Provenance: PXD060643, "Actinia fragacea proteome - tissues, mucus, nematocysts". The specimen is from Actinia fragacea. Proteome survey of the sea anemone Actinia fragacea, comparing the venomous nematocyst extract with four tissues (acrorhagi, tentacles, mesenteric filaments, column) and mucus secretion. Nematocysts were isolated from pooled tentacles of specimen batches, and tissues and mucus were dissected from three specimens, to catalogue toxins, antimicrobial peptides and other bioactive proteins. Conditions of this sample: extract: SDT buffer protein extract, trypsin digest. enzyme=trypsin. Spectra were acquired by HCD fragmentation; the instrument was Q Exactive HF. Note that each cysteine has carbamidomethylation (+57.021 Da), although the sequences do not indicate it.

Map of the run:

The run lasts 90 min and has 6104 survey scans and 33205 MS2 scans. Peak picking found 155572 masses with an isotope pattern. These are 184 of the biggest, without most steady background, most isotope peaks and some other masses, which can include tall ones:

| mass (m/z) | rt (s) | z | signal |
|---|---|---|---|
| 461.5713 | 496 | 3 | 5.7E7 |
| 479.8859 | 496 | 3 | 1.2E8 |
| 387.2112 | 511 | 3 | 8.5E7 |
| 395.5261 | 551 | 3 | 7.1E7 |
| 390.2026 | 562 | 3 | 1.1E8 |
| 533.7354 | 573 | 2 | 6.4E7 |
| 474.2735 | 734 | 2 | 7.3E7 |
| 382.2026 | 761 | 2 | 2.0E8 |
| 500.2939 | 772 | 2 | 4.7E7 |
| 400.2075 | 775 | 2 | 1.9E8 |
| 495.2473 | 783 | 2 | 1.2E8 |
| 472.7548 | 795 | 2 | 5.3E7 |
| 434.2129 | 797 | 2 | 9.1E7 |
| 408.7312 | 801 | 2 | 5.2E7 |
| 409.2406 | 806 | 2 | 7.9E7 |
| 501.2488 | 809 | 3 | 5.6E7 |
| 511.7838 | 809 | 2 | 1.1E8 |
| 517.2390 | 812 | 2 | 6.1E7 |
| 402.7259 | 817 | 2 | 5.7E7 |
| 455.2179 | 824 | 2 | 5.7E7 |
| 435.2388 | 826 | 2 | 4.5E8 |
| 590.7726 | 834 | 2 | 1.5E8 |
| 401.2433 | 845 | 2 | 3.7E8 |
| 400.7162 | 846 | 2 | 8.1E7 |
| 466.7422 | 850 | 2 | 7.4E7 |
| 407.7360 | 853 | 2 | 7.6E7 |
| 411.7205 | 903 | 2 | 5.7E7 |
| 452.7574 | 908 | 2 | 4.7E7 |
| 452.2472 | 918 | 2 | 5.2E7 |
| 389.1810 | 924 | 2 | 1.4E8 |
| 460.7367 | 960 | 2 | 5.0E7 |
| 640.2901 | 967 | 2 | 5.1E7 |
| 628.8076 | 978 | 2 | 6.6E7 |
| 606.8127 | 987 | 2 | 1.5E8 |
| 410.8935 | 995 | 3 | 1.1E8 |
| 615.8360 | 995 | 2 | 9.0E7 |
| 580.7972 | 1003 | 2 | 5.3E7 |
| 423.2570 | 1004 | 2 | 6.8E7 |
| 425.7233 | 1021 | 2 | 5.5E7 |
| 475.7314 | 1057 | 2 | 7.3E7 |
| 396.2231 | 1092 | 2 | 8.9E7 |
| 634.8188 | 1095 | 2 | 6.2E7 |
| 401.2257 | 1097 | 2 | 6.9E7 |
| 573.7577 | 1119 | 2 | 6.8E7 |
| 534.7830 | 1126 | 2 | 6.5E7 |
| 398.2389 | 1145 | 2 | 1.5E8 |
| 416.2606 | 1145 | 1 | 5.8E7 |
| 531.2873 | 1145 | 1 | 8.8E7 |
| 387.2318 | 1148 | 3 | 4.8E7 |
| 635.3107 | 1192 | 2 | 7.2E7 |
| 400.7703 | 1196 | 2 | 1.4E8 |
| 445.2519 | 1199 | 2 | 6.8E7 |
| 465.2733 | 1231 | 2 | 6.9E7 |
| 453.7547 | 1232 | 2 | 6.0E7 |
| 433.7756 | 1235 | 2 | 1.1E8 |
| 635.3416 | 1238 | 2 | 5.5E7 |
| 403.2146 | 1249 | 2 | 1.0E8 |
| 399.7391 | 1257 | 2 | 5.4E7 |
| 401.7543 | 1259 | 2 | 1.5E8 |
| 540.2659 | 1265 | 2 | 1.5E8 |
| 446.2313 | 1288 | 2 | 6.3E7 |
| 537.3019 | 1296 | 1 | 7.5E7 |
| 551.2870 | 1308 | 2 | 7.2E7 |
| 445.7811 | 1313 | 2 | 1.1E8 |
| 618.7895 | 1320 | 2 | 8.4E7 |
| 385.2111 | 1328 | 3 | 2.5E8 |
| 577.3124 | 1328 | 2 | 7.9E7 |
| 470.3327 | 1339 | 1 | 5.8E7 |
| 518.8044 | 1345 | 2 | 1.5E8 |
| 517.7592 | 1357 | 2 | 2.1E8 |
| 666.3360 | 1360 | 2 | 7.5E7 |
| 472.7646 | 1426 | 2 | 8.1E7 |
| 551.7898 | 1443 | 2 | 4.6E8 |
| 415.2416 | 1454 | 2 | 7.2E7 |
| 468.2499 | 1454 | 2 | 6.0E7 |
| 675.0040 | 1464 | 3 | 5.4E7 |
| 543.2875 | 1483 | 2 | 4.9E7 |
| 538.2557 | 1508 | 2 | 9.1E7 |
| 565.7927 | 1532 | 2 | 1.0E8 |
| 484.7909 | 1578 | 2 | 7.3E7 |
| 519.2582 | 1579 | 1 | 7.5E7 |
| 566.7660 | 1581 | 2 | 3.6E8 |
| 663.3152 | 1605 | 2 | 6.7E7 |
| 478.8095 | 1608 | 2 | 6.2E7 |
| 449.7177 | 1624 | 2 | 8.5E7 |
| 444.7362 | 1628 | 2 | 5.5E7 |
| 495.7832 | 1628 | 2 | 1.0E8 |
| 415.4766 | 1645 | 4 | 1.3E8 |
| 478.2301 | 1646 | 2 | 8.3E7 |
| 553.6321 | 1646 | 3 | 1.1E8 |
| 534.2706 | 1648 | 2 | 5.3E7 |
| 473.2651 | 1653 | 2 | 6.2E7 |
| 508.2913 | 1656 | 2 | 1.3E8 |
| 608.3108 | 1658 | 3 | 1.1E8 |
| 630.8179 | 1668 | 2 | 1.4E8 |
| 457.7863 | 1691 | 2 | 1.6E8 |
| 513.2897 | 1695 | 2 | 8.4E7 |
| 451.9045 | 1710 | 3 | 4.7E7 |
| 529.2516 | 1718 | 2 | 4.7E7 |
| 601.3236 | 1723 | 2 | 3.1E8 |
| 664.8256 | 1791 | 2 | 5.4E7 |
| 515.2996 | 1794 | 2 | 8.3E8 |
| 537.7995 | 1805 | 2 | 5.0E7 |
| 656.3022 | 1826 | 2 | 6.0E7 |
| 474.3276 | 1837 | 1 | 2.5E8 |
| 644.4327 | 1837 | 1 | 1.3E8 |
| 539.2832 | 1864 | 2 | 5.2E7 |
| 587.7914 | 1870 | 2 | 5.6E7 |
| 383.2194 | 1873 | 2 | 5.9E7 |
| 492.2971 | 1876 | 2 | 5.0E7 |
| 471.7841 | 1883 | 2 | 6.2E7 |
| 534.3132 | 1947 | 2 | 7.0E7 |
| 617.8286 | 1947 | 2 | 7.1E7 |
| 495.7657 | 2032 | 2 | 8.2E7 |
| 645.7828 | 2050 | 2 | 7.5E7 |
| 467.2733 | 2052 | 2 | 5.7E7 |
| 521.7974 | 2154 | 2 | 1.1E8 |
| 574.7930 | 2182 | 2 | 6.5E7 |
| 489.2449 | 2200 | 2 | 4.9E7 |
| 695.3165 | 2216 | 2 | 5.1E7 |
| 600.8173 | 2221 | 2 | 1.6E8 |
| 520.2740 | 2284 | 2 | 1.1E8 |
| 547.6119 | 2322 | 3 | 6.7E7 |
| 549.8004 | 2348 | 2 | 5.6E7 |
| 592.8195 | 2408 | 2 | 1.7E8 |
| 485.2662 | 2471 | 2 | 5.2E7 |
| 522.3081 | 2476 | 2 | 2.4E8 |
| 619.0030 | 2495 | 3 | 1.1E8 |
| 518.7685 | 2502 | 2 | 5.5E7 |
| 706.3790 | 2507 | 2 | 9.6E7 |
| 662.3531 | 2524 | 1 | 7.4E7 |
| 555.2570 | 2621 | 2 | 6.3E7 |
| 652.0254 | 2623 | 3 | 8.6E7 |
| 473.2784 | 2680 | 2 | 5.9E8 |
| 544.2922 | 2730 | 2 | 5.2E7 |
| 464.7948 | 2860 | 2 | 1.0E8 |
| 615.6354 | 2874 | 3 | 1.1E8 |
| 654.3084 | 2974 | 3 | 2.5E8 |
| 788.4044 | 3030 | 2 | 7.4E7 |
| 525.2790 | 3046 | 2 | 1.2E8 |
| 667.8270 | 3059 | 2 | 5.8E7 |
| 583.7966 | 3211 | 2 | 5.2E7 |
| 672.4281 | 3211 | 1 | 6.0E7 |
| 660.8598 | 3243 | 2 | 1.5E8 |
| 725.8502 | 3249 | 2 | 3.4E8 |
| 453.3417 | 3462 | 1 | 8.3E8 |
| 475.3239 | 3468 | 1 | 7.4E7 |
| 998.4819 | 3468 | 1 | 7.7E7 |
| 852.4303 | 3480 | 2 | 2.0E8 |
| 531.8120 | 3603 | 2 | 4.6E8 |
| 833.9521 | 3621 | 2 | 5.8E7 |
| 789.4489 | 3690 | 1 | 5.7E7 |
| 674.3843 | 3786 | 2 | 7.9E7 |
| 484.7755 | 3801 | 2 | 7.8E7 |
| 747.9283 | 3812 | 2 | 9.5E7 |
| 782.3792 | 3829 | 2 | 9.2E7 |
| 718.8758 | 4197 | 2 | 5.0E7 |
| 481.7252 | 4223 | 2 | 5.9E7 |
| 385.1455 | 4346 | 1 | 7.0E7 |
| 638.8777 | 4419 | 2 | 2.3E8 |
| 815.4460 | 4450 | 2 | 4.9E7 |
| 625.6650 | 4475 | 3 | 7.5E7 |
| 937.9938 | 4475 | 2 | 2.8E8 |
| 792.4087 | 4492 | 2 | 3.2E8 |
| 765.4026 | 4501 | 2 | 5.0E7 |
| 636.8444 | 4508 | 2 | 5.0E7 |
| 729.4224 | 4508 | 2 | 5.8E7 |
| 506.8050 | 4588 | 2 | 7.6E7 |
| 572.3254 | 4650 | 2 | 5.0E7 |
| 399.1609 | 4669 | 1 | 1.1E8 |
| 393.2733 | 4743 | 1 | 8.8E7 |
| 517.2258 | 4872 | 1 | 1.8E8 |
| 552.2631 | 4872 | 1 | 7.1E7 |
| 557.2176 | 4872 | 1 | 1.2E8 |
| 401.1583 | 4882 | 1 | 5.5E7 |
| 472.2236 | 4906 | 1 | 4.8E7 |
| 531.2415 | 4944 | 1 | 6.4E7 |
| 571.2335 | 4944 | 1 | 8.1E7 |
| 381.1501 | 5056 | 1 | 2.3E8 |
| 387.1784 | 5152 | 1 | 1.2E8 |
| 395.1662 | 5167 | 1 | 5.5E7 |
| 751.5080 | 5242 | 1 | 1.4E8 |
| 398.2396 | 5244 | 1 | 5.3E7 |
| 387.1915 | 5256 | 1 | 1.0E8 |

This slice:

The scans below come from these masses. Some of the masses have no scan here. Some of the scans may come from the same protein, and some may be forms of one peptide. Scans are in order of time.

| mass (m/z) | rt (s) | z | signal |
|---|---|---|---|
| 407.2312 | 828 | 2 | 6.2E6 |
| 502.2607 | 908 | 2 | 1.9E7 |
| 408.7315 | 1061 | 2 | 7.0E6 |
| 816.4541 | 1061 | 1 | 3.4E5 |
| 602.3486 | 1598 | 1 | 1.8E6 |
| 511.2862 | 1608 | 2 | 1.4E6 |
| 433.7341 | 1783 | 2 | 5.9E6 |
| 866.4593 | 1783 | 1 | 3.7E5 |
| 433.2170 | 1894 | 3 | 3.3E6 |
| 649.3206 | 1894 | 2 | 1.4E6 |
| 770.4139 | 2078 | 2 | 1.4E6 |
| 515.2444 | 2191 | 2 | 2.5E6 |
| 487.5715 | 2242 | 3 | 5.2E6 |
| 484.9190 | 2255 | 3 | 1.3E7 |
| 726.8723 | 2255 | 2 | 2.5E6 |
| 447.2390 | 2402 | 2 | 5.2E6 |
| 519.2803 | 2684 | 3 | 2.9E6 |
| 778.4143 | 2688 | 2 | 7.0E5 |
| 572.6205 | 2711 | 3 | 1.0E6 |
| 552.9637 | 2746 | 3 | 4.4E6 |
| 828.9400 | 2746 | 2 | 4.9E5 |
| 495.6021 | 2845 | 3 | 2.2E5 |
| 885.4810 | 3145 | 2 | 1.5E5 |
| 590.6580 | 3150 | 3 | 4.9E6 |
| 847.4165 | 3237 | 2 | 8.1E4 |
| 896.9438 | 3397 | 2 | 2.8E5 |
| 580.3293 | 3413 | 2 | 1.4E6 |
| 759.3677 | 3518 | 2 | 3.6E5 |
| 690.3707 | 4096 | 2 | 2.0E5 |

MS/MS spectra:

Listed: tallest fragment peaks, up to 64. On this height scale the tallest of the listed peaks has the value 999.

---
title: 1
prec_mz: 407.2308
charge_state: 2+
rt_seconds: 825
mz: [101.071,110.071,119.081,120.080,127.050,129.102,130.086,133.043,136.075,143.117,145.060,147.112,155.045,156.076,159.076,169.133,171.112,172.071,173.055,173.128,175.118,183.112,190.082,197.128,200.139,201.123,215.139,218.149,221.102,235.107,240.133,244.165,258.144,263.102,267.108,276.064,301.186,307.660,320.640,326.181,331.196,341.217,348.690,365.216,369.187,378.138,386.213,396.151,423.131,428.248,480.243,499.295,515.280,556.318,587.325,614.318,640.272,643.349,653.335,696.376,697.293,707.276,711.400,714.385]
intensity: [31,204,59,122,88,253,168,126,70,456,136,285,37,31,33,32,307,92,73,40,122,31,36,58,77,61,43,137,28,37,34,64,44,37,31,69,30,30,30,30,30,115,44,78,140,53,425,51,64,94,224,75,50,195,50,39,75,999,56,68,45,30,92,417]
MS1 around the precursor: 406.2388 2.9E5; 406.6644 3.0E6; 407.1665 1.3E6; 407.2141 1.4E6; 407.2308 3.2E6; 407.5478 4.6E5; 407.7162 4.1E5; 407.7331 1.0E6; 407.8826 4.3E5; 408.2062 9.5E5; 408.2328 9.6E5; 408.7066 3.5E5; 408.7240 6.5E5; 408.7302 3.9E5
ID: VASGLPNR 0.99
From: Guanylate cyclase (LOC116296150, A0A6P8HXB2, Actinia tenebrosa)
Marked peaks:
int SG-H2O	127.050
a2+	143.117
int SG	145.060
int AS	159.076
b2+	171.112
y1+	175.118
b3-H2O+	240.133
b3+	258.144
y7-H2O++	348.690
y3-NH3+	369.187
y3+	386.213
b5+	428.248
y4+	499.295
y5+	556.318
y6+	643.349
y7-H2O+	696.376
y7+	714.385

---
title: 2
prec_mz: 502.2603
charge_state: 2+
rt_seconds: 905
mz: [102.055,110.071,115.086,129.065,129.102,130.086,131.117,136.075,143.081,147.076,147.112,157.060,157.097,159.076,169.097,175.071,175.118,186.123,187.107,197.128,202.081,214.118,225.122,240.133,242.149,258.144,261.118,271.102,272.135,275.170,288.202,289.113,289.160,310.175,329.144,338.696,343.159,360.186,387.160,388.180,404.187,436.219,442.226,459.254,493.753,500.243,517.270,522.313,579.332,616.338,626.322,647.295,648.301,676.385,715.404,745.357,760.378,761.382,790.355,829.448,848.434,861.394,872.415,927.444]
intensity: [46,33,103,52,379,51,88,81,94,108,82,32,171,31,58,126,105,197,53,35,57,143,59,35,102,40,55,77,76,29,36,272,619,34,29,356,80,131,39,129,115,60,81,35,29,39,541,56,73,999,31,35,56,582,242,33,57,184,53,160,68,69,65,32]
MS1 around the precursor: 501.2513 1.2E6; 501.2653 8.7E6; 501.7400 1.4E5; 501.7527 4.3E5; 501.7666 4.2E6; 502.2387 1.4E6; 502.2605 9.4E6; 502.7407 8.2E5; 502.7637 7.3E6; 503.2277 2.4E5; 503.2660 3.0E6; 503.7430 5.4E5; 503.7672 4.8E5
ID: SSNVVIDNR 0.99
From: Guanylate cyclase (LOC116296150, A0A6P8HXB2, Actinia tenebrosa)
Marked peaks:
a2+	147.076
b2-H2O+	157.060
b2+	175.071
y1+	175.118
int NV-CO	186.123
int SN	202.081
int NV	214.118
a3+	261.118
b3-H2O+	271.102
y2-NH3+	272.135
b3+	289.113
y2+	289.160
int IDN	343.159
a4+	360.186
y3-NH3+	387.160
b4+	388.180
y3+	404.187
int VIDN	442.226
y4-NH3+	500.243
y4+	517.270
y5+	616.338
y6+	715.404
y7+	829.448

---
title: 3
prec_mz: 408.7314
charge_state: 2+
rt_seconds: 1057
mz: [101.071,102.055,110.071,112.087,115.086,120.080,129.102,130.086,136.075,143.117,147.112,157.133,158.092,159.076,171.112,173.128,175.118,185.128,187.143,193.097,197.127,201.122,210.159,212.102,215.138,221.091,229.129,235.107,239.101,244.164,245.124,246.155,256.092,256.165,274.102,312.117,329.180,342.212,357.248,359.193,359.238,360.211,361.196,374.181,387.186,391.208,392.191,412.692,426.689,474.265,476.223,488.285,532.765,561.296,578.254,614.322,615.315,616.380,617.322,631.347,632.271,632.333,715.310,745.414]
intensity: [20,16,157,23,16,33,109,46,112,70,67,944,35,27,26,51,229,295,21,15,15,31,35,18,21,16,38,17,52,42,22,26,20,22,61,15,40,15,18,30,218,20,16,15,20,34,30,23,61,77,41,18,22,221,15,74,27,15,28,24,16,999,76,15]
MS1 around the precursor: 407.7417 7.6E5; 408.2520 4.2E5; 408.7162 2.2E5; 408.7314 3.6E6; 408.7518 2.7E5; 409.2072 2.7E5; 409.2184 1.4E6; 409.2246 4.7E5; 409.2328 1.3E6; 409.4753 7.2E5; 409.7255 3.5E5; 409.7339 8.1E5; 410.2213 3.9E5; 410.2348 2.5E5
ID: AIASDIAR 0.99
From: Guanylate cyclase (LOC116296150, A0A6P8HXB2, Actinia tenebrosa)
Marked peaks:
imm(R-NH3)	112.087
a2+	157.133
y1-NH3+	158.092
int AS	159.076
y1+	175.118
b2+	185.128
y2-NH3+	229.129
y2+	246.155
int ASD-H2O	256.092
b3+	256.165
int ASD	274.102
y3-NH3+	342.212
y3+	359.238
int IASD	387.186
y4+	474.265
y5+	561.296
y6-H2O+	614.322
y6+	632.333
y7+	745.414

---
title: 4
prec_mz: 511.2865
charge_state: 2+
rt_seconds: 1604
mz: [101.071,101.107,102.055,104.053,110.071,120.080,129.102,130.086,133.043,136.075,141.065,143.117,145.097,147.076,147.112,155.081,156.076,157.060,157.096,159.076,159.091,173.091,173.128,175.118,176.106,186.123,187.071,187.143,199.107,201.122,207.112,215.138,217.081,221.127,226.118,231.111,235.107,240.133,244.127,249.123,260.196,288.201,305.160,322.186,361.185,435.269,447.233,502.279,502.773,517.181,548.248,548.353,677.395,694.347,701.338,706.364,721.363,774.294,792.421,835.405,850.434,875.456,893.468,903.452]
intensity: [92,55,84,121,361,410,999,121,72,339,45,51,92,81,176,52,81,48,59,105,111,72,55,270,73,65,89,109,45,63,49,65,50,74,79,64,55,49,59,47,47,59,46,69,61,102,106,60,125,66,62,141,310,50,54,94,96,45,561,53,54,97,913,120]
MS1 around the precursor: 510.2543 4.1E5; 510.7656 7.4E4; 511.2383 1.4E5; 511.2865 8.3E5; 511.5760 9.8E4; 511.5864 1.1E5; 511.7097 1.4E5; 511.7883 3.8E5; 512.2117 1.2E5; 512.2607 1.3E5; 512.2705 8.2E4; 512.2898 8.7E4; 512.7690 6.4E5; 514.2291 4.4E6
ID: KTDELLFR 0.99
From: Guanylate cyclase (LOC116296150, A0A6P8HXB2, Actinia tenebrosa)
Marked peaks:
a1+	101.107
imm(E)	102.055
imm(F)	120.080
y1+	175.118
y2-NH3+	305.160
y2+	322.186
y3+	435.269
y7++	447.233
precursor-H2O++	502.279
precursor-NH3++	502.773
y4+	548.353
y5+	677.395
y6+	792.421
y7-H2O+	875.456
y7+	893.468

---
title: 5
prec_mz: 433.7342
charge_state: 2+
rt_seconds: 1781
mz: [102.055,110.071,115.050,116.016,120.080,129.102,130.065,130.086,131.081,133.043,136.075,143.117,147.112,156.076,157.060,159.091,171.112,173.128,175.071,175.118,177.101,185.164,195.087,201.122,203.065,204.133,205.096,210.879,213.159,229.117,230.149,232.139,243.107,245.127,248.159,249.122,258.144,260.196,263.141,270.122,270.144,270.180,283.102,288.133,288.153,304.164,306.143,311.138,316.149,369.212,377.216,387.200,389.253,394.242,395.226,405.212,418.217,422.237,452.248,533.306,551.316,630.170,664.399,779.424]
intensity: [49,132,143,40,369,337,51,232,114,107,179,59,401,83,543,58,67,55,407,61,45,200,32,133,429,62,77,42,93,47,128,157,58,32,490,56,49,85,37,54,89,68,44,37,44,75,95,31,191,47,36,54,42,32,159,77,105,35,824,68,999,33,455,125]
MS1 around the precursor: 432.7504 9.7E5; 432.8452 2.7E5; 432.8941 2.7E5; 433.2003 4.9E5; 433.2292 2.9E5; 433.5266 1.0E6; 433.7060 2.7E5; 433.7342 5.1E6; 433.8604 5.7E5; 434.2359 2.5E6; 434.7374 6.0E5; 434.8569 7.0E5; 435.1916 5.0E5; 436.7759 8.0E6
ID: SDIVGFTK 0.99
From: Guanylate cyclase (LOC116296150, A0A6P8HXB2, Actinia tenebrosa)
Marked peaks:
imm(F)	120.080
y1-H2O+	129.102
y1-NH3+	130.086
y1+	147.112
a2+	175.071
int GF-CO	177.101
int IV-CO	185.164
int DI-CO	201.122
b2+	203.065
int GF	205.096
int IV	213.159
int DI	229.117
y2-H2O+	230.149
y2+	248.159
int FT	249.122
int IVG	270.180
int GFT-H2O	288.133
a3+	288.153
int VGF	304.164
int GFT	306.143
b3+	316.149
y3-H2O+	377.216
y3+	395.226
int VGFT	405.212
y4+	452.248
y5-H2O+	533.306
y5+	551.316
y6+	664.399
y7+	779.424

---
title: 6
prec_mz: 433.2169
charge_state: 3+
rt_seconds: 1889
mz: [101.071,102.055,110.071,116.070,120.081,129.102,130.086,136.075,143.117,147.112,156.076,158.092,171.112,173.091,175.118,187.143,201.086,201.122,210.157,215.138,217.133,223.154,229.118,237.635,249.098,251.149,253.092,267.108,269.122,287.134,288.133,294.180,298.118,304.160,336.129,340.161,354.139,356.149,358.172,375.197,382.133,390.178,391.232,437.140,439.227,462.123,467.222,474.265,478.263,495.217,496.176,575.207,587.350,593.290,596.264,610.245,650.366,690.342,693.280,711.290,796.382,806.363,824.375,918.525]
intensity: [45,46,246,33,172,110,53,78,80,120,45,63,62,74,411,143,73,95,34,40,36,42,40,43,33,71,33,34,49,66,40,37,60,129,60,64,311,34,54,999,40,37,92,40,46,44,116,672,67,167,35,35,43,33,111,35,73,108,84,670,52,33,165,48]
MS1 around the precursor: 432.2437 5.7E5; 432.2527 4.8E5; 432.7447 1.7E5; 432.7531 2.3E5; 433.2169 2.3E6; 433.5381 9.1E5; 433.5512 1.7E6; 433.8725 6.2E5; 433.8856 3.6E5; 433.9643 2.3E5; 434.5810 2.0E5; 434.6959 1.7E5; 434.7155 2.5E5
ID: TDHLEDIVAER 0.99
From: Guanylate cyclase (LOC116296150, A0A6P8HXB2, Actinia tenebrosa)
Marked peaks:
imm(E)	102.055
imm(H)	110.071
int VA-CO	143.117
y1-NH3+	158.092
int VA	171.112
int AE-CO	173.091
y1+	175.118
int AE	201.086
int DI-CO	201.122
int HL-CO	223.154
int DI	229.118
y4++	237.635
int HL	251.149
int DH	253.092
y2-NH3+	287.134
y5++	294.180
y2+	304.160
b3-H2O+	336.129
b3+	354.139
b6++	356.149
y3-NH3+	358.172
y3+	375.197
a4+	439.227
b4+	467.222
y4+	474.265
int DHLE	495.217
y5+	587.350
b5+	596.264
b6-H2O+	693.280
b6+	711.290
a7+	796.382
b7-H2O+	806.363
b7+	824.375

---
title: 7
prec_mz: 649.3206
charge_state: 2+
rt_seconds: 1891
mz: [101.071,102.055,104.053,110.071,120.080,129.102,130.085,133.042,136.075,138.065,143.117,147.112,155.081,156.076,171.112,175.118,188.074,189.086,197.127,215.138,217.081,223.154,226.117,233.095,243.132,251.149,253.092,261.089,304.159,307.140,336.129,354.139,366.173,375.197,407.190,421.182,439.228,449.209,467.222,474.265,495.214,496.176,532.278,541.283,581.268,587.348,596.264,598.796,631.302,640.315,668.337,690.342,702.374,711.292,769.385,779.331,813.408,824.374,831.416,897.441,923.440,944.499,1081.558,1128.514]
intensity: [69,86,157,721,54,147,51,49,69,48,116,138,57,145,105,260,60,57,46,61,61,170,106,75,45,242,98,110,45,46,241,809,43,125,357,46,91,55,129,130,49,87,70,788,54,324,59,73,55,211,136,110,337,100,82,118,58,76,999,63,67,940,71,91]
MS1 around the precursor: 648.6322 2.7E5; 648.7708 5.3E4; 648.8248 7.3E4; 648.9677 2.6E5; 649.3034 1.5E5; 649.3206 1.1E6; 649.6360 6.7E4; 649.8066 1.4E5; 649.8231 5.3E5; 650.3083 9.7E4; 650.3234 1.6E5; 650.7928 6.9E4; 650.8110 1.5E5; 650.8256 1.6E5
The same neutral mass as scan 6, at another charge and at about the same time. Recurring here: that scan's b5+, b6+, b7+, y1+, y2+, y3+, y4+ and y5+.
ID: TDHLEDIVAER 0.99
From: Guanylate cyclase (LOC116296150, A0A6P8HXB2, Actinia tenebrosa)
Marked peaks:
imm(E)	102.055
imm(H)	110.071
int VA-CO	143.117
int VA	171.112
y1+	175.118
a2+	189.086
int LE-CO	215.138
b2+	217.081
int HL-CO	223.154
int LE	243.132
int HL	251.149
int DH	253.092
y2+	304.159
b3-H2O+	336.129
b3+	354.139
int DHL	366.173
y3+	375.197
a4+	439.228
b4-H2O+	449.209
b4+	467.222
y4+	474.265
int DHLE	495.214
y9-H2O++	532.278
y9++	541.283
y5+	587.348
b5+	596.264
y10++	598.796
precursor-H2O++	640.315
y6+	702.374
b6+	711.292
y7-H2O+	813.408
b7+	824.374
y7+	831.416
b8+	923.440
y8+	944.499
y9+	1081.558

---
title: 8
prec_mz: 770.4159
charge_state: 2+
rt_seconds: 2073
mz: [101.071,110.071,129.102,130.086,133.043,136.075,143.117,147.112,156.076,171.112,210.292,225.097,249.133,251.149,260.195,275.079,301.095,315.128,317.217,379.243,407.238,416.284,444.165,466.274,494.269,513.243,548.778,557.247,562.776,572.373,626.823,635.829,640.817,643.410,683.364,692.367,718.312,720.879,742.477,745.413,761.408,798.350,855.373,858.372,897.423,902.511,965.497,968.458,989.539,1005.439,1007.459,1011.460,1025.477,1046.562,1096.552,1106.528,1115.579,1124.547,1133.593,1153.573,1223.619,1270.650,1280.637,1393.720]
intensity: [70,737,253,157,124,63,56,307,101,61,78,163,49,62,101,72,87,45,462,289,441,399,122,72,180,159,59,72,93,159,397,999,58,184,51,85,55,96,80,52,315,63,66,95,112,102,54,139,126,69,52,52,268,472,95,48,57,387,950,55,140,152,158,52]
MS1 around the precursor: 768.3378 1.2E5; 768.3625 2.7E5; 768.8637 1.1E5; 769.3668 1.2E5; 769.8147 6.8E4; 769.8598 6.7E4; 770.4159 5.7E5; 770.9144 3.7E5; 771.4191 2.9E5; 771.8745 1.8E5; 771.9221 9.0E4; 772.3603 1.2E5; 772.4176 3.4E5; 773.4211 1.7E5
ID: VGIHSGSCVAGVVGLK 0.99
From: Guanylate cyclase (LOC116296150, A0A6P8HXB2, Actinia tenebrosa)
Marked peaks:
imm(H)	110.071
a2+	129.102
y1-NH3+	130.086
imm(C(cam))	133.043
int GI-CO	143.117
y1+	147.112
int GI	171.112
int HS	225.097
int IH	251.149
y2+	260.195
y3+	317.217
a4+	379.243
b4+	407.238
y4+	416.284
a5+	466.274
b5+	494.269
b11++	513.243
b12++	562.776
y6+	572.373
y13-H2O++	626.823
y13++	635.829
b14++	640.817
y7+	643.410
y14-H2O++	683.364
y14++	692.367
y15++	720.879
y8+	742.477
precursor-H2O++	761.408
b8+	798.350
b9+	897.423
y9+	902.511
b10+	968.458
y10+	989.539
b11-H2O+	1007.459
b11+	1025.477
y11+	1046.562
a12+	1096.552
b12-H2O+	1106.528
y12-H2O+	1115.579
b12+	1124.547
y12+	1133.593
b13+	1223.619
y13+	1270.650
b14+	1280.637
b15+	1393.720

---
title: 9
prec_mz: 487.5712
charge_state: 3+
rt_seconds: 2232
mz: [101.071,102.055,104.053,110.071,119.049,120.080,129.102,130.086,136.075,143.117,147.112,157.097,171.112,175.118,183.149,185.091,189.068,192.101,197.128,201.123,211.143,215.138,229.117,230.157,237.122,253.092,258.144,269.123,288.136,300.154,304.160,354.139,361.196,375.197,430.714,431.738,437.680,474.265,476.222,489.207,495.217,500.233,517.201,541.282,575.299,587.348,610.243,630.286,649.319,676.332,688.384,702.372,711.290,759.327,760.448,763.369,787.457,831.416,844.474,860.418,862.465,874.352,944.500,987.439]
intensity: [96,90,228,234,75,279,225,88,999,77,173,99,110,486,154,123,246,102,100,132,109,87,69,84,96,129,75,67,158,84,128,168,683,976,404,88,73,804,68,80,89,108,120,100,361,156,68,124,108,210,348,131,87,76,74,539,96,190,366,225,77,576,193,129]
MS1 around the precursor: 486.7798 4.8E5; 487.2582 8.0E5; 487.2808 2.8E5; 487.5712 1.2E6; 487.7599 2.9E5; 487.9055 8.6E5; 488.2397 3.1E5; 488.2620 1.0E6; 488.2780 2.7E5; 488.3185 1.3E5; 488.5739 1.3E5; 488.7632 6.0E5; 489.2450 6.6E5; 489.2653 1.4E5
Against scan 6, the neutral mass is about 163.06 Da heavier. Shared peaks include scan 6's y1+, y2+, y3+, y4+ and y5+. Moved by the same mass, divided by the ion's charge: that scan's b3+ to 517.201 (b4+ here), b4+ to 630.286 (b5+ here), b5+ to 759.327 (b6+ here), b6+ to 874.352 (b7+ here), b6++ to 437.680 (b7++ here).
ID: YTDHLEDIVAER 0.99
From: Guanylate cyclase (LOC116296150, A0A6P8HXB2, Actinia tenebrosa)
Marked peaks:
imm(E)	102.055
imm(H)	110.071
imm(Y)	136.075
int VA-CO	143.117
int VA	171.112
y1+	175.118
int DI-CO	201.123
int DI	229.117
a2+	237.122
int DH	253.092
int VAE	300.154
y2+	304.160
int TDH	354.139
y3+	375.197
b7++	437.680
y4+	474.265
a4+	489.207
int DHLE	495.217
b4+	517.201
y9++	541.282
y5+	587.348
b5+	630.286
y11++	649.319
y6+	702.372
b6+	759.327
y7+	831.416
b7+	874.352
y8+	944.500
b8+	987.439

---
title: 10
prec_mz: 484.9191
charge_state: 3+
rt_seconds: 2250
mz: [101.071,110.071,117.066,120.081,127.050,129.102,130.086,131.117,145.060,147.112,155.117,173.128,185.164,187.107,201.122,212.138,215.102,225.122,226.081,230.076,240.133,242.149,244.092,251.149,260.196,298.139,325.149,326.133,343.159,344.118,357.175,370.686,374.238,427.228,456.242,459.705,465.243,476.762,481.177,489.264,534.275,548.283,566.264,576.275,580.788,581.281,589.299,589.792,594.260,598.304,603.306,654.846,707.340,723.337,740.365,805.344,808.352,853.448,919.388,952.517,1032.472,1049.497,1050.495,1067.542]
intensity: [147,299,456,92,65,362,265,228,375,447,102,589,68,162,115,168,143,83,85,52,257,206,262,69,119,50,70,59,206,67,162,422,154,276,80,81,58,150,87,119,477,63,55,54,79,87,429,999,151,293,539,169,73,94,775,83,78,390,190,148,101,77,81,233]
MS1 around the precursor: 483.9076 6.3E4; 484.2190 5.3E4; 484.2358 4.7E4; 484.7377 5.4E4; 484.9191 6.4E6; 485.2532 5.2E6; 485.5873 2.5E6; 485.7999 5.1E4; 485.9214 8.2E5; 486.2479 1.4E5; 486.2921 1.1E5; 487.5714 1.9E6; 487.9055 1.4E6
ID: GSLQDVLHNDNLK 0.99
From: Guanylate cyclase (LOC116296150, A0A6P8HXB2, Actinia tenebrosa)
Marked peaks:
imm(Q)	101.071
imm(H)	110.071
a2+	117.066
b2-H2O+	127.050
y1-H2O+	129.102
y1-NH3+	130.086
b2+	145.060
y1+	147.112
int SL-CO	173.128
int DV-CO	187.107
int SL	201.122
int DV	215.102
int ND	230.076
b3-H2O+	240.133
int LQ	242.149
int QD	244.092
int LH	251.149
y2+	260.196
int QDV	343.159
int NDN	344.118
int LQD	357.175
y6++	370.686
y3+	374.238
y7++	427.228
int LQDV	456.242
int DVLH	465.243
y8++	476.762
int HNDN	481.177
y4+	489.264
y9++	534.275
y10-H2O++	589.299
y10-NH3++	589.792
y10++	598.304
y5+	603.306
y11++	654.846
y6-NH3+	723.337
y6+	740.365
y7+	853.448
y8+	952.517
y9+	1067.542

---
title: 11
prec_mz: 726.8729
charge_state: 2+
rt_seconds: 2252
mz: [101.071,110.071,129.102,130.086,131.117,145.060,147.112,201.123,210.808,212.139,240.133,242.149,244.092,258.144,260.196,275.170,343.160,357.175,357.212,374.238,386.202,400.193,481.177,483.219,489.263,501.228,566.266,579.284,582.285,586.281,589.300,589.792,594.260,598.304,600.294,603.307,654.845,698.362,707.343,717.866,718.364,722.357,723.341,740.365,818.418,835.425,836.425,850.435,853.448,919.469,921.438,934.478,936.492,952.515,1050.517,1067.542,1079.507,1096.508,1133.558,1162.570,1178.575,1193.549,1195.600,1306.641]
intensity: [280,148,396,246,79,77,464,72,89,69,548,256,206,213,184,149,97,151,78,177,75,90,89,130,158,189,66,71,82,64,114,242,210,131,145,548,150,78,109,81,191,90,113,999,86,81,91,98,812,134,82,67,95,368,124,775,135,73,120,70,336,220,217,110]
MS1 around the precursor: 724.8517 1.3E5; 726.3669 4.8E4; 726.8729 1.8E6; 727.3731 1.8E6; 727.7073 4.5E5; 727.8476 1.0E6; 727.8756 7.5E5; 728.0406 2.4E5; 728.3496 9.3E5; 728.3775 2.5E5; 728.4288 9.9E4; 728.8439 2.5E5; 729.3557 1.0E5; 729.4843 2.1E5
The same neutral mass as scan 10, in a different charge state and at about the same time. Shared peaks include that scan's y4+, y5+, y6+, y7+, y8+, y9+, y10++ and y11++.
ID: GSLQDVLHNDNLK 0.99
From: Guanylate cyclase (LOC116296150, A0A6P8HXB2, Actinia tenebrosa)
Marked peaks:
imm(Q)	101.071
imm(H)	110.071
y1-H2O+	129.102
y1-NH3+	130.086
b2+	145.060
y1+	147.112
int SL	201.123
b3-H2O+	240.133
int LQ	242.149
int QD	244.092
b3+	258.144
y2+	260.196
int QDV	343.160
int LQD	357.175
y3-NH3+	357.212
y3+	374.238
b4+	386.202
int HNDN	481.177
b5-H2O+	483.219
y4+	489.263
b5+	501.228
b6-H2O+	582.285
y5-NH3+	586.281
y10-H2O++	589.300
y10-NH3++	589.792
y10++	598.304
b6+	600.294
y5+	603.307
y11++	654.845
y12++	698.362
precursor-H2O++	717.866
precursor-NH3++	718.364
y6-H2O+	722.357
y6-NH3+	723.341
y6+	740.365
y7-NH3+	836.425
b8+	850.435
y7+	853.448
y8+	952.515
y9-NH3+	1050.517
y9+	1067.542
b10+	1079.507
y10-NH3+	1178.575
b11+	1193.549
y10+	1195.600
b12+	1306.641

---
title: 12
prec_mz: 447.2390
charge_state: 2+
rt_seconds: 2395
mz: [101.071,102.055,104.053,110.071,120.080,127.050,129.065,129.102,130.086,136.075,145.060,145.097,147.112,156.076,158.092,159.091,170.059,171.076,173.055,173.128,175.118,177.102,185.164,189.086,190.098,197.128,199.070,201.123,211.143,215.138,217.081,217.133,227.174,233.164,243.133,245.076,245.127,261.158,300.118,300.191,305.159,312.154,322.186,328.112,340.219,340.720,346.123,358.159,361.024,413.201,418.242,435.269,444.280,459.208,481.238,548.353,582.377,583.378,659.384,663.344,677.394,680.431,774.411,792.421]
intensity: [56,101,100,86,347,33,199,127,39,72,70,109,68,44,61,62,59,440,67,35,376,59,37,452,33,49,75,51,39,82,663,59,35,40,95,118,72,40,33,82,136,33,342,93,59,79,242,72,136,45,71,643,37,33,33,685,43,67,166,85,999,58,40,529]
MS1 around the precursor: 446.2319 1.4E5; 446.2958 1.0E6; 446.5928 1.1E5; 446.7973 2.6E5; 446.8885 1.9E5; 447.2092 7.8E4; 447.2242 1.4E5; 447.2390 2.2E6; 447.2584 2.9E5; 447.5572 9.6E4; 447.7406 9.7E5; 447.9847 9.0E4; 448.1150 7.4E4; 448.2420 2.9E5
Relative to scan 4, this peptide measures about 128.10 Da lighter. Shared peaks include that scan's y1+, y2+, y3+, y4+, y5+ and y6+.
ID: TDELLFR 0.99
From: Guanylate cyclase (LOC116296150, A0A6P8HXB2, Actinia tenebrosa)
Marked peaks:
imm(E)	102.055
imm(F)	120.080
y1-NH3+	158.092
y1+	175.118
a2+	189.086
b2-H2O+	199.070
int EL-CO	215.138
b2+	217.081
int LL	227.174
int LF-CO	233.164
int EL	243.133
int DE	245.076
int LF	261.158
y2-NH3+	305.159
y2+	322.186
b3-H2O+	328.112
b3+	346.123
int DEL	358.159
y3-NH3+	418.242
y3+	435.269
b4+	459.208
y4+	548.353
y5-H2O+	659.384
y5+	677.394
y6-H2O+	774.411
y6+	792.421

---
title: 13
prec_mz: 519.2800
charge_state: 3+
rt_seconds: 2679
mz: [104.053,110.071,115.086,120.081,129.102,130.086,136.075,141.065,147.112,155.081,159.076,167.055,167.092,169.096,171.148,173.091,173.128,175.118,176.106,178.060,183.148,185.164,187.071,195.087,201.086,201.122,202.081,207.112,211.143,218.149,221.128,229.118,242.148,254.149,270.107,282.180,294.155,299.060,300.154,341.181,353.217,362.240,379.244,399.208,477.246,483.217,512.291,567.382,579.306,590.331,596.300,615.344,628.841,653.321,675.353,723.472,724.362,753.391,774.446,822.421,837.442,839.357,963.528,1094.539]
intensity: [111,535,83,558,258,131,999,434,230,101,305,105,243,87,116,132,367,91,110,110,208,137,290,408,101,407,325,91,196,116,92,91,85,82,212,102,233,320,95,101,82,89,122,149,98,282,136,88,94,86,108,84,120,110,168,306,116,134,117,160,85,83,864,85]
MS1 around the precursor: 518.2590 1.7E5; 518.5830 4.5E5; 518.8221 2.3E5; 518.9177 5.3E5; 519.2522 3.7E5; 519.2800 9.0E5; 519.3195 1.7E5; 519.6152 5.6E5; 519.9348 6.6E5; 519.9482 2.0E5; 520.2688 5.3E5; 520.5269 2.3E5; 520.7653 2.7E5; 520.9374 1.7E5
ID: ADLVGHPLYIQMAK 0.99
From: Guanylate cyclase (LOC116296150, A0A6P8HXB2, Actinia tenebrosa)
Marked peaks:
imm(M)	104.053
imm(H)	110.071
y1-H2O+	129.102
y1-NH3+	130.086
imm(Y)	136.075
y1+	147.112
a2+	159.076
b2+	187.071
y2-NH3+	201.122
y2+	218.149
int VGH	294.155
b3+	300.154
y4+	477.246
y10++	579.306
y5+	590.331
int PLYIQ	615.344
y11++	628.841
y6+	753.391
y8+	963.528

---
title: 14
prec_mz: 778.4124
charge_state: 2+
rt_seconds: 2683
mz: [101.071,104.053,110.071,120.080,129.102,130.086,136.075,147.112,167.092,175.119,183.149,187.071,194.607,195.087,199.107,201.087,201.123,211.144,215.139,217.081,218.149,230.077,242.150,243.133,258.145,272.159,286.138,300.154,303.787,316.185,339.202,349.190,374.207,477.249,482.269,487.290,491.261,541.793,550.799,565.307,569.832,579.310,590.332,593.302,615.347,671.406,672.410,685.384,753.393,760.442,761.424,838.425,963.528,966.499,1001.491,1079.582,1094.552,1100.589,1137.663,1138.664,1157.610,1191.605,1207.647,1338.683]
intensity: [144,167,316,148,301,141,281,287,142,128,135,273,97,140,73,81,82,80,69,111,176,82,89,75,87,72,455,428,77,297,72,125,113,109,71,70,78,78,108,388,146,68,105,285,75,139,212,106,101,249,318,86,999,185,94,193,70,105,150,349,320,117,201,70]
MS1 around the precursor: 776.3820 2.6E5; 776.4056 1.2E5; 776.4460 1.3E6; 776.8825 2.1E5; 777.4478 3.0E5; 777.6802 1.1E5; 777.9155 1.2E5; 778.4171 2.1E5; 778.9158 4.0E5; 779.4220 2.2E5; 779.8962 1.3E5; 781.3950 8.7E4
Same neutral mass as scan 13, at another charge and at about the same time. The peaks in common include that scan's b3+, y1+, y2+, y4+, y5+, y6+, y8+ and y10++.
ID: ADLVGHPLYIQMAK 0.99
From: Guanylate cyclase (LOC116296150, A0A6P8HXB2, Actinia tenebrosa)
Marked peaks:
imm(Q)	101.071
imm(M)	104.053
imm(H)	110.071
y1-H2O+	129.102
y1-NH3+	130.086
imm(Y)	136.075
y1+	147.112
int GH-CO	167.092
int PL-CO	183.149
b2+	187.071
int GH	195.087
y2-NH3+	201.123
int PL	211.144
y2+	218.149
int IQ	242.150
a3+	272.159
b3+	300.154
y3+	349.190
int PLY	374.207
y4+	477.249
y8++	482.269
int PLYI	487.290
y9++	550.799
a6+	565.307
y10++	579.310
y5+	590.332
b6+	593.302
int PLYIQ	615.347
y12++	685.384
y6+	753.393
y8+	963.528
b9+	966.499
b10+	1079.582
y9+	1100.589
y10+	1157.610
b11+	1207.647
b12+	1338.683

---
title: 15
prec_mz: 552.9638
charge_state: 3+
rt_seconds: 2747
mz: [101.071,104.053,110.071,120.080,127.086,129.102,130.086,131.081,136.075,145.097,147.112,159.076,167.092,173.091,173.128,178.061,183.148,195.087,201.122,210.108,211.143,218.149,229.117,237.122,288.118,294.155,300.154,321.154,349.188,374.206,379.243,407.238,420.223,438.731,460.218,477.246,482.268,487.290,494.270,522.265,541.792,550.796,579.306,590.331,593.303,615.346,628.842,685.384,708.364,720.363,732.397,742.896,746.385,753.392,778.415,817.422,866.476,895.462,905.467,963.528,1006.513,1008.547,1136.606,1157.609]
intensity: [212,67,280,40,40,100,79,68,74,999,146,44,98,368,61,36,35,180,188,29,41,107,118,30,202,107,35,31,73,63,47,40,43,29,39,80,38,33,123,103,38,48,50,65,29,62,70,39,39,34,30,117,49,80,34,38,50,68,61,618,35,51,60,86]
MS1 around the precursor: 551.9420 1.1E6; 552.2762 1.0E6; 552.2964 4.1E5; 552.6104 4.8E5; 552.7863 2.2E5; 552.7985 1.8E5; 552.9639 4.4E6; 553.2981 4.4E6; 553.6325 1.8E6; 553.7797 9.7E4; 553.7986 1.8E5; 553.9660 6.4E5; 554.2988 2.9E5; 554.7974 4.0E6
Relative to scan 13, the neutral mass is about 101.05 Da heavier. Shared peaks include scan 13's y1+, y2+, y4+, y5+, y6+, y8+, y10++ and y11++. Shifted by that mass: that scan's b2+ to 288.118 (b3+ here).
ID: TADLVGHPLYIQMAK 0.99
From: Guanylate cyclase (LOC116296150, A0A6P8HXB2, Actinia tenebrosa)
Marked peaks:
imm(Q)	101.071
imm(M)	104.053
imm(H)	110.071
y1-H2O+	129.102
y1-NH3+	130.086
imm(Y)	136.075
a2+	145.097
y1+	147.112
int GH-CO	167.092
b2+	173.091
int PL-CO	183.148
int GH	195.087
y2-NH3+	201.122
int PL	211.143
y2+	218.149
int DL	229.117
b3+	288.118
int VGH	294.155
int ADL	300.154
y3+	349.188
int PLY	374.206
int LVGH	407.238
y4-NH3+	460.218
y4+	477.246
y8++	482.268
int PLYI	487.290
y9++	550.796
y10++	579.306
y5+	590.331
int PLYIQ	615.346
y11++	628.842
y12++	685.384
b13++	720.363
y13++	742.896
int PLYIQM	746.385
y6+	753.392
y14++	778.415
y7+	866.476
y8+	963.528
y10+	1157.609

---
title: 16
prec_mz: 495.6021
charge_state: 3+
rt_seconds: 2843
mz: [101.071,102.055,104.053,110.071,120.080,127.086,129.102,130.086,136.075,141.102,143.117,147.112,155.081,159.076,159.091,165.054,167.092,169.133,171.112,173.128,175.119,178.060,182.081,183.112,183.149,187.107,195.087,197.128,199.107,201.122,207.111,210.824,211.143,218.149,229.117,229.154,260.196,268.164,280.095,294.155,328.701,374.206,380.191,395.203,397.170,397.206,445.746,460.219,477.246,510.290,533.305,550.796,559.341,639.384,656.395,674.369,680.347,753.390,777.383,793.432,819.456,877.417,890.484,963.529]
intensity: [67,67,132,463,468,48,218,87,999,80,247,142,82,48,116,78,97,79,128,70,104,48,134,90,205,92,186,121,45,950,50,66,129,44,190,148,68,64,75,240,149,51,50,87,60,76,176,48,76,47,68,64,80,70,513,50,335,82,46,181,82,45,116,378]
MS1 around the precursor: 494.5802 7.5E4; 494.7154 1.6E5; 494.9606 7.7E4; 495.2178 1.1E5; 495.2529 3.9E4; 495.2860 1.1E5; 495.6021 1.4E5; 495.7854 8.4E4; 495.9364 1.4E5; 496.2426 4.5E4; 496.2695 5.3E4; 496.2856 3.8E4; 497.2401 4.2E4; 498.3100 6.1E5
Against scan 14, this peptide measures about 71.03 Da lighter. The peaks in common include scan 14's y1+, y2+, y4+, y6+, y8+ and y9++.
ID: DLVGHPLYIQMAK 0.95
From: Guanylate cyclase (LOC116296150, A0A6P8HXB2, Actinia tenebrosa)
Marked peaks:
imm(Q)	101.071
imm(M)	104.053
imm(H)	110.071
y1-H2O+	129.102
y1-NH3+	130.086
imm(Y)	136.075
y1+	147.112
a2+	201.122
y2+	218.149
b2+	229.117
int VGH	294.155
int PLY	374.206
y4-NH3+	460.219
y4+	477.246
y9++	550.796
y6+	753.390
y8+	963.529

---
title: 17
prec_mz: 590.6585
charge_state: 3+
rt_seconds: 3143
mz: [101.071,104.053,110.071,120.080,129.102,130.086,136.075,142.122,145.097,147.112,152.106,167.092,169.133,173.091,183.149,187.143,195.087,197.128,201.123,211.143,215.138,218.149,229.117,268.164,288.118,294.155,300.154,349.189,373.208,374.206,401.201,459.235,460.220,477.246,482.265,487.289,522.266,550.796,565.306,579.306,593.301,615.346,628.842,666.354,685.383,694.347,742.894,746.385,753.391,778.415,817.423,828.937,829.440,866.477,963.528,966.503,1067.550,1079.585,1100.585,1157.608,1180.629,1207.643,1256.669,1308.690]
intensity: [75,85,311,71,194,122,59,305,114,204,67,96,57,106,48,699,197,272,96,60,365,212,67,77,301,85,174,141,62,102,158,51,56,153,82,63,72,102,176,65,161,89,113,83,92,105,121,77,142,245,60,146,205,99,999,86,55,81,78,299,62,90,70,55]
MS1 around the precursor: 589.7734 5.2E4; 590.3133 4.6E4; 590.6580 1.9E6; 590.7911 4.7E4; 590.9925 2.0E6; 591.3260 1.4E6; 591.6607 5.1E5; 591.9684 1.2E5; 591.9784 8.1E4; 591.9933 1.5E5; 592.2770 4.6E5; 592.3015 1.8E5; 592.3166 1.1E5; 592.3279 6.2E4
Relative to scan 15, the neutral mass is about 113.08 Da heavier. Shared peaks include scan 15's y8++, y9++, y10+, y10++, y11++, y12++, y13++ and y14++. Shifted by that mass: that scan's b3+ to 401.201 (b4+ here).
ID: ITADLVGHPLYIQMAK 0.99
From: Guanylate cyclase (LOC116296150, A0A6P8HXB2, Actinia tenebrosa)
Marked peaks:
imm(Q)	101.071
imm(M)	104.053
imm(H)	110.071
y1-H2O+	129.102
y1-NH3+	130.086
imm(Y)	136.075
int TA-CO	145.097
y1+	147.112
int GH-CO	167.092
int TA	173.091
int PL-CO	183.149
a2+	187.143
int GH	195.087
b2-H2O+	197.128
y2-NH3+	201.123
int PL	211.143
b2+	215.138
y2+	218.149
int DL	229.117
b3-H2O+	268.164
int TAD	288.118
int VGH	294.155
int ADL	300.154
y3+	349.189
a4+	373.208
int PLY	374.206
b4+	401.201
y4-H2O+	459.235
y4-NH3+	460.220
y4+	477.246
y8++	482.265
int PLYI	487.289
y9++	550.796
y10++	579.306
int PLYIQ	615.346
y11++	628.842
y12++	685.383
y13++	742.894
int PLYIQM	746.385
y6+	753.391
y14++	778.415
y15++	828.937
y15++ 13C	829.440
y7+	866.477
y8+	963.528
y9+	1100.585
y10+	1157.608
b11+	1180.629
y11+	1256.669

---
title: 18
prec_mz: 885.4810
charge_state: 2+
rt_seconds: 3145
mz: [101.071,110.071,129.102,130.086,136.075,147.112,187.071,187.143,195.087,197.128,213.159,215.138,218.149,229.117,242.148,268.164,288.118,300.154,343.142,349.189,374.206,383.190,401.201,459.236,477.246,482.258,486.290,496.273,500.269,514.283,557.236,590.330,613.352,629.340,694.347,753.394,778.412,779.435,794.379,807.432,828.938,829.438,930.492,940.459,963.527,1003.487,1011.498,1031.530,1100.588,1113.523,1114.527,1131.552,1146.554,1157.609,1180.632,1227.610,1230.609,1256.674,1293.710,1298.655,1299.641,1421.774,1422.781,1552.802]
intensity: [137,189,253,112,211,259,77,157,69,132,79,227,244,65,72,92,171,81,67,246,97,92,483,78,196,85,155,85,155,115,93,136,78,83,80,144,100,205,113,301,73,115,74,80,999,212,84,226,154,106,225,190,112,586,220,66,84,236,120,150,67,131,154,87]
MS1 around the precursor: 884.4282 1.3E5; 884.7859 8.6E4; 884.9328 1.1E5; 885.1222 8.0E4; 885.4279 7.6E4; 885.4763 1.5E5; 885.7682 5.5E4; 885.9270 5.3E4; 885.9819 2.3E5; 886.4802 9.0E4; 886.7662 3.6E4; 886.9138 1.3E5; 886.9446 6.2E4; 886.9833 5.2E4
Same neutral mass as scan 17, in a different charge state and at about the same time. Shared peaks include scan 17's y4+, y6+, y8+, y9+, y10+, y11+, y14++ and y15++.
ID: ITADLVGHPLYIQMAK 0.99
From: Guanylate cyclase (LOC116296150, A0A6P8HXB2, Actinia tenebrosa)
Marked peaks:
imm(Q)	101.071
imm(H)	110.071
y1-H2O+	129.102
y1-NH3+	130.086
imm(Y)	136.075
y1+	147.112
int AD	187.071
a2+	187.143
int GH	195.087
b2-H2O+	197.128
int LV	213.159
b2+	215.138
y2+	218.149
int DL	229.117
int IQ	242.148
b3-H2O+	268.164
int TAD	288.118
int ADL	300.154
y3+	349.189
int PLY	374.206
b4-H2O+	383.190
b4+	401.201
y4-H2O+	459.236
y4+	477.246
a5+	486.290
b5-H2O+	496.273
b5+	514.283
y5+	590.330
b6+	613.352
y6+	753.394
y14++	778.412
a8+	779.435
b8+	807.432
y15++	828.938
y15++ 13C	829.438
y8+	963.527
y9+	1100.588
y10+	1157.609
b11+	1180.632
y11+	1256.674
b12+	1293.710
b13+	1421.774
b13+ 13C	1422.781
b14+	1552.802

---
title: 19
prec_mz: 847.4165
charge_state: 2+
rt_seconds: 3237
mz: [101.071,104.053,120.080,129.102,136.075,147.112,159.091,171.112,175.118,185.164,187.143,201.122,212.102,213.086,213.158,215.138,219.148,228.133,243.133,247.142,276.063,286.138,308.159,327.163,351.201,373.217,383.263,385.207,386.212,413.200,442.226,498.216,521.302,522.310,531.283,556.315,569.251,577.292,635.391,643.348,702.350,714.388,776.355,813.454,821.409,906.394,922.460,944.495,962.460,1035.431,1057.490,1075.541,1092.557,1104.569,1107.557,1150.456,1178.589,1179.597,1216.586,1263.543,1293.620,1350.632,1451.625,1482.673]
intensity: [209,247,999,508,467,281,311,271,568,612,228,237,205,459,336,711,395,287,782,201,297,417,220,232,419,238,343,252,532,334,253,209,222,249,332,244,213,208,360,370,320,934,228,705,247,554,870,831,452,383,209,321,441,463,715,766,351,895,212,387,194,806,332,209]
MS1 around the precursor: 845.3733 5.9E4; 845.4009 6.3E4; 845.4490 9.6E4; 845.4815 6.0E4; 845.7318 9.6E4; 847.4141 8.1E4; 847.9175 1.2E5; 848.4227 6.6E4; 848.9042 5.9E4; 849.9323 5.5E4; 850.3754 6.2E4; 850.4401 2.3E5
Compared with scan 1, the neutral mass is about 880.37 Da heavier. The peaks in common include that scan's y1+, y3+, y5+, y6+ and y7+.
ID: ETIGDAYMVASGLPNR 0.99
From: Guanylate cyclase (LOC116296150, A0A6P8HXB2, Actinia tenebrosa)
Marked peaks:
imm(M)	104.053
imm(Y)	136.075
y1+	175.118
b2-H2O+	213.086
int IGD	286.138
y3+	386.212
b5-H2O+	498.216
y5+	556.315
b6-H2O+	569.251
y6+	643.348
y7+	714.388
y8+	813.454
y9+	944.495
y10+	1107.557
y11+	1178.589
y12+	1293.620
y13+	1350.632

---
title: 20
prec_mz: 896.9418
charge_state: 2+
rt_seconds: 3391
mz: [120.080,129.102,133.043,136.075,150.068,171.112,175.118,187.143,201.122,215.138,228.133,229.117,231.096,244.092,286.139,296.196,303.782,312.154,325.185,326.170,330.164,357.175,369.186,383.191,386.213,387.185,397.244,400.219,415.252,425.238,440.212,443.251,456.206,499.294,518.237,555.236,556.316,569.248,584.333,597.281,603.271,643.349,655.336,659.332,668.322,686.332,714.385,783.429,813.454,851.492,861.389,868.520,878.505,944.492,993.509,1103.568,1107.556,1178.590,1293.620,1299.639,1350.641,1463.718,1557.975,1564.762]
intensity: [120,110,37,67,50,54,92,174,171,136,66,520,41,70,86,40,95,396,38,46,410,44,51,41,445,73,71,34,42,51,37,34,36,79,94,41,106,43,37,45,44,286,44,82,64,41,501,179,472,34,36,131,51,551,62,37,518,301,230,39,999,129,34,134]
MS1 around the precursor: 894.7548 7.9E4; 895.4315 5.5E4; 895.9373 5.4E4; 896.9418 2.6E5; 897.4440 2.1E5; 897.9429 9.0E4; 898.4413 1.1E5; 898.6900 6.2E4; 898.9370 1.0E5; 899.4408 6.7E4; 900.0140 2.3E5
Relative to scan 19, this peptide measures about 99.05 Da heavier. Shared peaks include scan 19's y6+, y7+, y8+, y9+, y10+, y11+, y12+ and y13+.
ID: VETIGDAYMVASGLPNR 0.90
From: Guanylate cyclase (LOC116296150, A0A6P8HXB2, Actinia tenebrosa)
Marked peaks:
imm(Y)	136.075
int IG	171.112
y1+	175.118
int TI-CO	187.143
a2+	201.122
int TI	215.138
b2+	229.117
int ET	231.096
int GDA	244.092
int IGD	286.139
b3-H2O+	312.154
int LPN	325.185
b3+	330.164
int IGDA	357.175
y3-NH3+	369.186
y3+	386.213
int TIGD	387.185
a4+	415.252
b4-H2O+	425.238
b4+	443.251
y4+	499.294
y5+	556.316
b6-H2O+	597.281
y6+	643.349
b7-H2O+	668.322
b7+	686.332
y7+	714.385
y8+	813.454
y9+	944.492
y10+	1107.556
y11+	1178.590
y12+	1293.620
y13+	1350.641
y14+	1463.718
y15+	1564.762

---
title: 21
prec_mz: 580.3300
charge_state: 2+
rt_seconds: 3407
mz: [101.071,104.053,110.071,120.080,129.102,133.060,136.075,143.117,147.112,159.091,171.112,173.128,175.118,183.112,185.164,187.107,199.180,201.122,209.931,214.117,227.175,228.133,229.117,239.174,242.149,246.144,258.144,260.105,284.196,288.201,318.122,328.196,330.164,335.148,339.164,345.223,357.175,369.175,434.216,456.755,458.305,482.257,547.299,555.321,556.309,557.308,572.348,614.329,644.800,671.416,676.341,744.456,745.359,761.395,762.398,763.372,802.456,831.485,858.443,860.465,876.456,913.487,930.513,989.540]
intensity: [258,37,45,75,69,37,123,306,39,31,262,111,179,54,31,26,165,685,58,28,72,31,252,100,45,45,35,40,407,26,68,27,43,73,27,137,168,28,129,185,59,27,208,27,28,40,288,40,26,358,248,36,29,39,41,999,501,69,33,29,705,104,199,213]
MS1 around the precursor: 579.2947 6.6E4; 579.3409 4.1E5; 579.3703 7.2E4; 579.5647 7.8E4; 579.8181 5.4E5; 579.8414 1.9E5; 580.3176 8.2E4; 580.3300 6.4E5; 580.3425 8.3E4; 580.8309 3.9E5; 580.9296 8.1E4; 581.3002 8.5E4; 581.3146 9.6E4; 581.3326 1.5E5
ID: GIILSELVCR 0.99
From: Guanylate cyclase (LOC116296150, A0A6P8HXB2, Actinia tenebrosa)
Marked peaks:
a2+	143.117
b2+	171.112
int LS-CO	173.128
y1+	175.118
int LS-H2O	183.112
int II-CO	199.180
int LS	201.122
int II	227.175
int VC	260.105
b3+	284.196
y2-NH3+	318.122
y5-NH3++	330.164
y2+	335.148
y3+	434.216
y4+	547.299
y5+	676.341
y6-H2O+	745.359
y6+	763.372
y7-H2O+	858.443
y7+	876.456
y8+	989.540

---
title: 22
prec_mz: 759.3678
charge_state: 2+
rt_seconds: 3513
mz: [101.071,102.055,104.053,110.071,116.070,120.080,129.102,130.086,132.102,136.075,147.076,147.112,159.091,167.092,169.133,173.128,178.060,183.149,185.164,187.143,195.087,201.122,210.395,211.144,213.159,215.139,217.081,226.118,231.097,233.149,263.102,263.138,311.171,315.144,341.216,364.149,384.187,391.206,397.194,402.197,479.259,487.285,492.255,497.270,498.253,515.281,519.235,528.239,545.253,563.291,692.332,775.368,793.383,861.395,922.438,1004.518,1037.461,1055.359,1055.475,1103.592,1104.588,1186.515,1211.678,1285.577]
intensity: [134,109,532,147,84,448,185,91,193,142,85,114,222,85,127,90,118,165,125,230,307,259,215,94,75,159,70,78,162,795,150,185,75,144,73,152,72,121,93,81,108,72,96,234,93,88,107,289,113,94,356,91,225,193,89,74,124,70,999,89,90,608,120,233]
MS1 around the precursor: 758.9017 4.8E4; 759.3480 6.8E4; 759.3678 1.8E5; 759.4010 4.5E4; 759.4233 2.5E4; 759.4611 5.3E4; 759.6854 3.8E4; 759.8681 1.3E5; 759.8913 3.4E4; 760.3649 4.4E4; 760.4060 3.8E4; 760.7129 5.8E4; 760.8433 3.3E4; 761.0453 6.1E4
ID: GHPVTAETFDMVTI 0.99
From: Guanylate cyclase (LOC116296150, A0A6P8HXB2, Actinia tenebrosa)
Marked peaks:
imm(E)	102.055
imm(M)	104.053
imm(H)	110.071
imm(F)	120.080
y1+	132.102
a2+	167.092
int VT-CO	173.128
b2+	195.087
int VT	201.122
y2-H2O+	215.139
int ET	231.097
y2+	233.149
int FD	263.102
int TFD	364.149
b4+	391.206
b8++	397.194
b5+	492.255
int PVTAE	498.253
b10-H2O++	519.235
b10++	528.239
b6+	563.291
b7+	692.332
b8-H2O+	775.368
b8+	793.383
b9-H2O+	922.438
b10-H2O+	1037.461
b10+	1055.475
b11+	1186.515
b12+	1285.577

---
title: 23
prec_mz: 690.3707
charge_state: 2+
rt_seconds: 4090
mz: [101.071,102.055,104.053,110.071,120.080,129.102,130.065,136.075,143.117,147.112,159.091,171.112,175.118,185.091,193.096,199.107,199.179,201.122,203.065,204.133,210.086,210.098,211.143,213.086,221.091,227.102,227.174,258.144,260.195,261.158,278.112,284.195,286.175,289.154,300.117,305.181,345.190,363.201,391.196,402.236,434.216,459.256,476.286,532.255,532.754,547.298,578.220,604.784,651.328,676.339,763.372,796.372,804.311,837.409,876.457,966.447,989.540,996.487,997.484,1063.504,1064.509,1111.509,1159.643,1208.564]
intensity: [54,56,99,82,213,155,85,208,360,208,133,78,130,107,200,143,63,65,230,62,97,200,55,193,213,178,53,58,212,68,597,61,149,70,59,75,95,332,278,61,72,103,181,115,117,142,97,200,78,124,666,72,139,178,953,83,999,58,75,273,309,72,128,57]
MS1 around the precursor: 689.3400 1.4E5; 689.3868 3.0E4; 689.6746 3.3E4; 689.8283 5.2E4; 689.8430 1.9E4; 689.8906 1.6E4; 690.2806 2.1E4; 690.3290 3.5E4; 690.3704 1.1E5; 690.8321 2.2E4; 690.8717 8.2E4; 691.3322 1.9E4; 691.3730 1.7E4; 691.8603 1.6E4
Against scan 21, the neutral mass is about 220.08 Da heavier. Recurring here: that scan's y1+, y3+, y4+, y5+, y6+, y7+ and y8+. Shifted by that mass: that scan's b2+ to 391.196 (b4+ here).
ID: GYGIILSELVCR 0.99
From: Guanylate cyclase (LOC116296150, A0A6P8HXB2, Actinia tenebrosa)
Marked peaks:
imm(E)	102.055
imm(Y)	136.075
int GI-CO	143.117
int GI	171.112
y1+	175.118
a2+	193.096
int II-CO	199.179
int LS	201.122
b2+	221.091
int II	227.174
b3+	278.112
int GII	284.195
a4+	363.201
b4+	391.196
y3+	434.216
y4+	547.298
y5+	676.339
y6+	763.372
y7+	876.457
y8+	989.540
y10+	1159.643

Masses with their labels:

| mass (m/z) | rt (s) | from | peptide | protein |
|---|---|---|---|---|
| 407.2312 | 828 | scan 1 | VASGLPNR | Guanylate cyclase (A0A6P8HXB2) |
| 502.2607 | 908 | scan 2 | SSNVVIDNR | Guanylate cyclase (A0A6P8HXB2) |
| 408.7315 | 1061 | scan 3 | AIASDIAR | Guanylate cyclase (A0A6P8HXB2) |
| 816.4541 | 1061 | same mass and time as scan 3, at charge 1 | AIASDIAR | Guanylate cyclase (A0A6P8HXB2) |
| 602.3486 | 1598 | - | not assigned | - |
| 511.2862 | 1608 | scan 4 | KTDELLFR | Guanylate cyclase (A0A6P8HXB2) |
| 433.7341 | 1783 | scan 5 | SDIVGFTK | Guanylate cyclase (A0A6P8HXB2) |
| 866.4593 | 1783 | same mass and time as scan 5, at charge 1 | SDIVGFTK | Guanylate cyclase (A0A6P8HXB2) |
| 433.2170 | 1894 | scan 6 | TDHLEDIVAER | Guanylate cyclase (A0A6P8HXB2) |
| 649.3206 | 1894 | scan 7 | TDHLEDIVAER | Guanylate cyclase (A0A6P8HXB2) |
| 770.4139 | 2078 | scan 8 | VGIHSGSCVAGVVGLK | Guanylate cyclase (A0A6P8HXB2) |
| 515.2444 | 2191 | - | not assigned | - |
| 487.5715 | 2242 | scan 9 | YTDHLEDIVAER | Guanylate cyclase (A0A6P8HXB2) |
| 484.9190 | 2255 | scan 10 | GSLQDVLHNDNLK | Guanylate cyclase (A0A6P8HXB2) |
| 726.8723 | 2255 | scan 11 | GSLQDVLHNDNLK | Guanylate cyclase (A0A6P8HXB2) |
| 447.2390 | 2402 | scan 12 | TDELLFR | Guanylate cyclase (A0A6P8HXB2) |
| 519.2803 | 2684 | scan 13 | ADLVGHPLYIQMAK | Guanylate cyclase (A0A6P8HXB2) |
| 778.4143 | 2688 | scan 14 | ADLVGHPLYIQMAK | Guanylate cyclase (A0A6P8HXB2) |
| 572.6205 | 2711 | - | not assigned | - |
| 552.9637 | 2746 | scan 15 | TADLVGHPLYIQMAK | Guanylate cyclase (A0A6P8HXB2) |
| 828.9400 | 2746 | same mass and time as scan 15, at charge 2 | TADLVGHPLYIQMAK | Guanylate cyclase (A0A6P8HXB2) |
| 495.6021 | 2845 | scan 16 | DLVGHPLYIQMAK | Guanylate cyclase (A0A6P8HXB2) |
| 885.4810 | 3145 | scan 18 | ITADLVGHPLYIQMAK | Guanylate cyclase (A0A6P8HXB2) |
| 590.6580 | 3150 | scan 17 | ITADLVGHPLYIQMAK | Guanylate cyclase (A0A6P8HXB2) |
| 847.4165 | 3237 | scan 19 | ETIGDAYMVASGLPNR | Guanylate cyclase (A0A6P8HXB2) |
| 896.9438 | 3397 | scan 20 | VETIGDAYMVASGLPNR | Guanylate cyclase (A0A6P8HXB2) |
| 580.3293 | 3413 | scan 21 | GIILSELVCR | Guanylate cyclase (A0A6P8HXB2) |
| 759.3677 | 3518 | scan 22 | GHPVTAETFDMVTI | Guanylate cyclase (A0A6P8HXB2) |
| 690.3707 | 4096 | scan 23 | GYGIILSELVCR | Guanylate cyclase (A0A6P8HXB2) |

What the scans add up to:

- Scans 1, 2, 3, 4, 5, 6, 7, 8, 9, 10, 11, 12, 13, 14, 15, 16, 17, 18, 19, 20, 21, 22 and 23: 19 peptides of Guanylate cyclase (LOC116296150, A0A6P8HXB2, Actinia tenebrosa). These scans cover residues 607-619, 627-634, 652-660, 715-726, 757-772, 814-825, 835-842, 855-868, 871-878, 911-927 and 964-979 of its 1067 residues.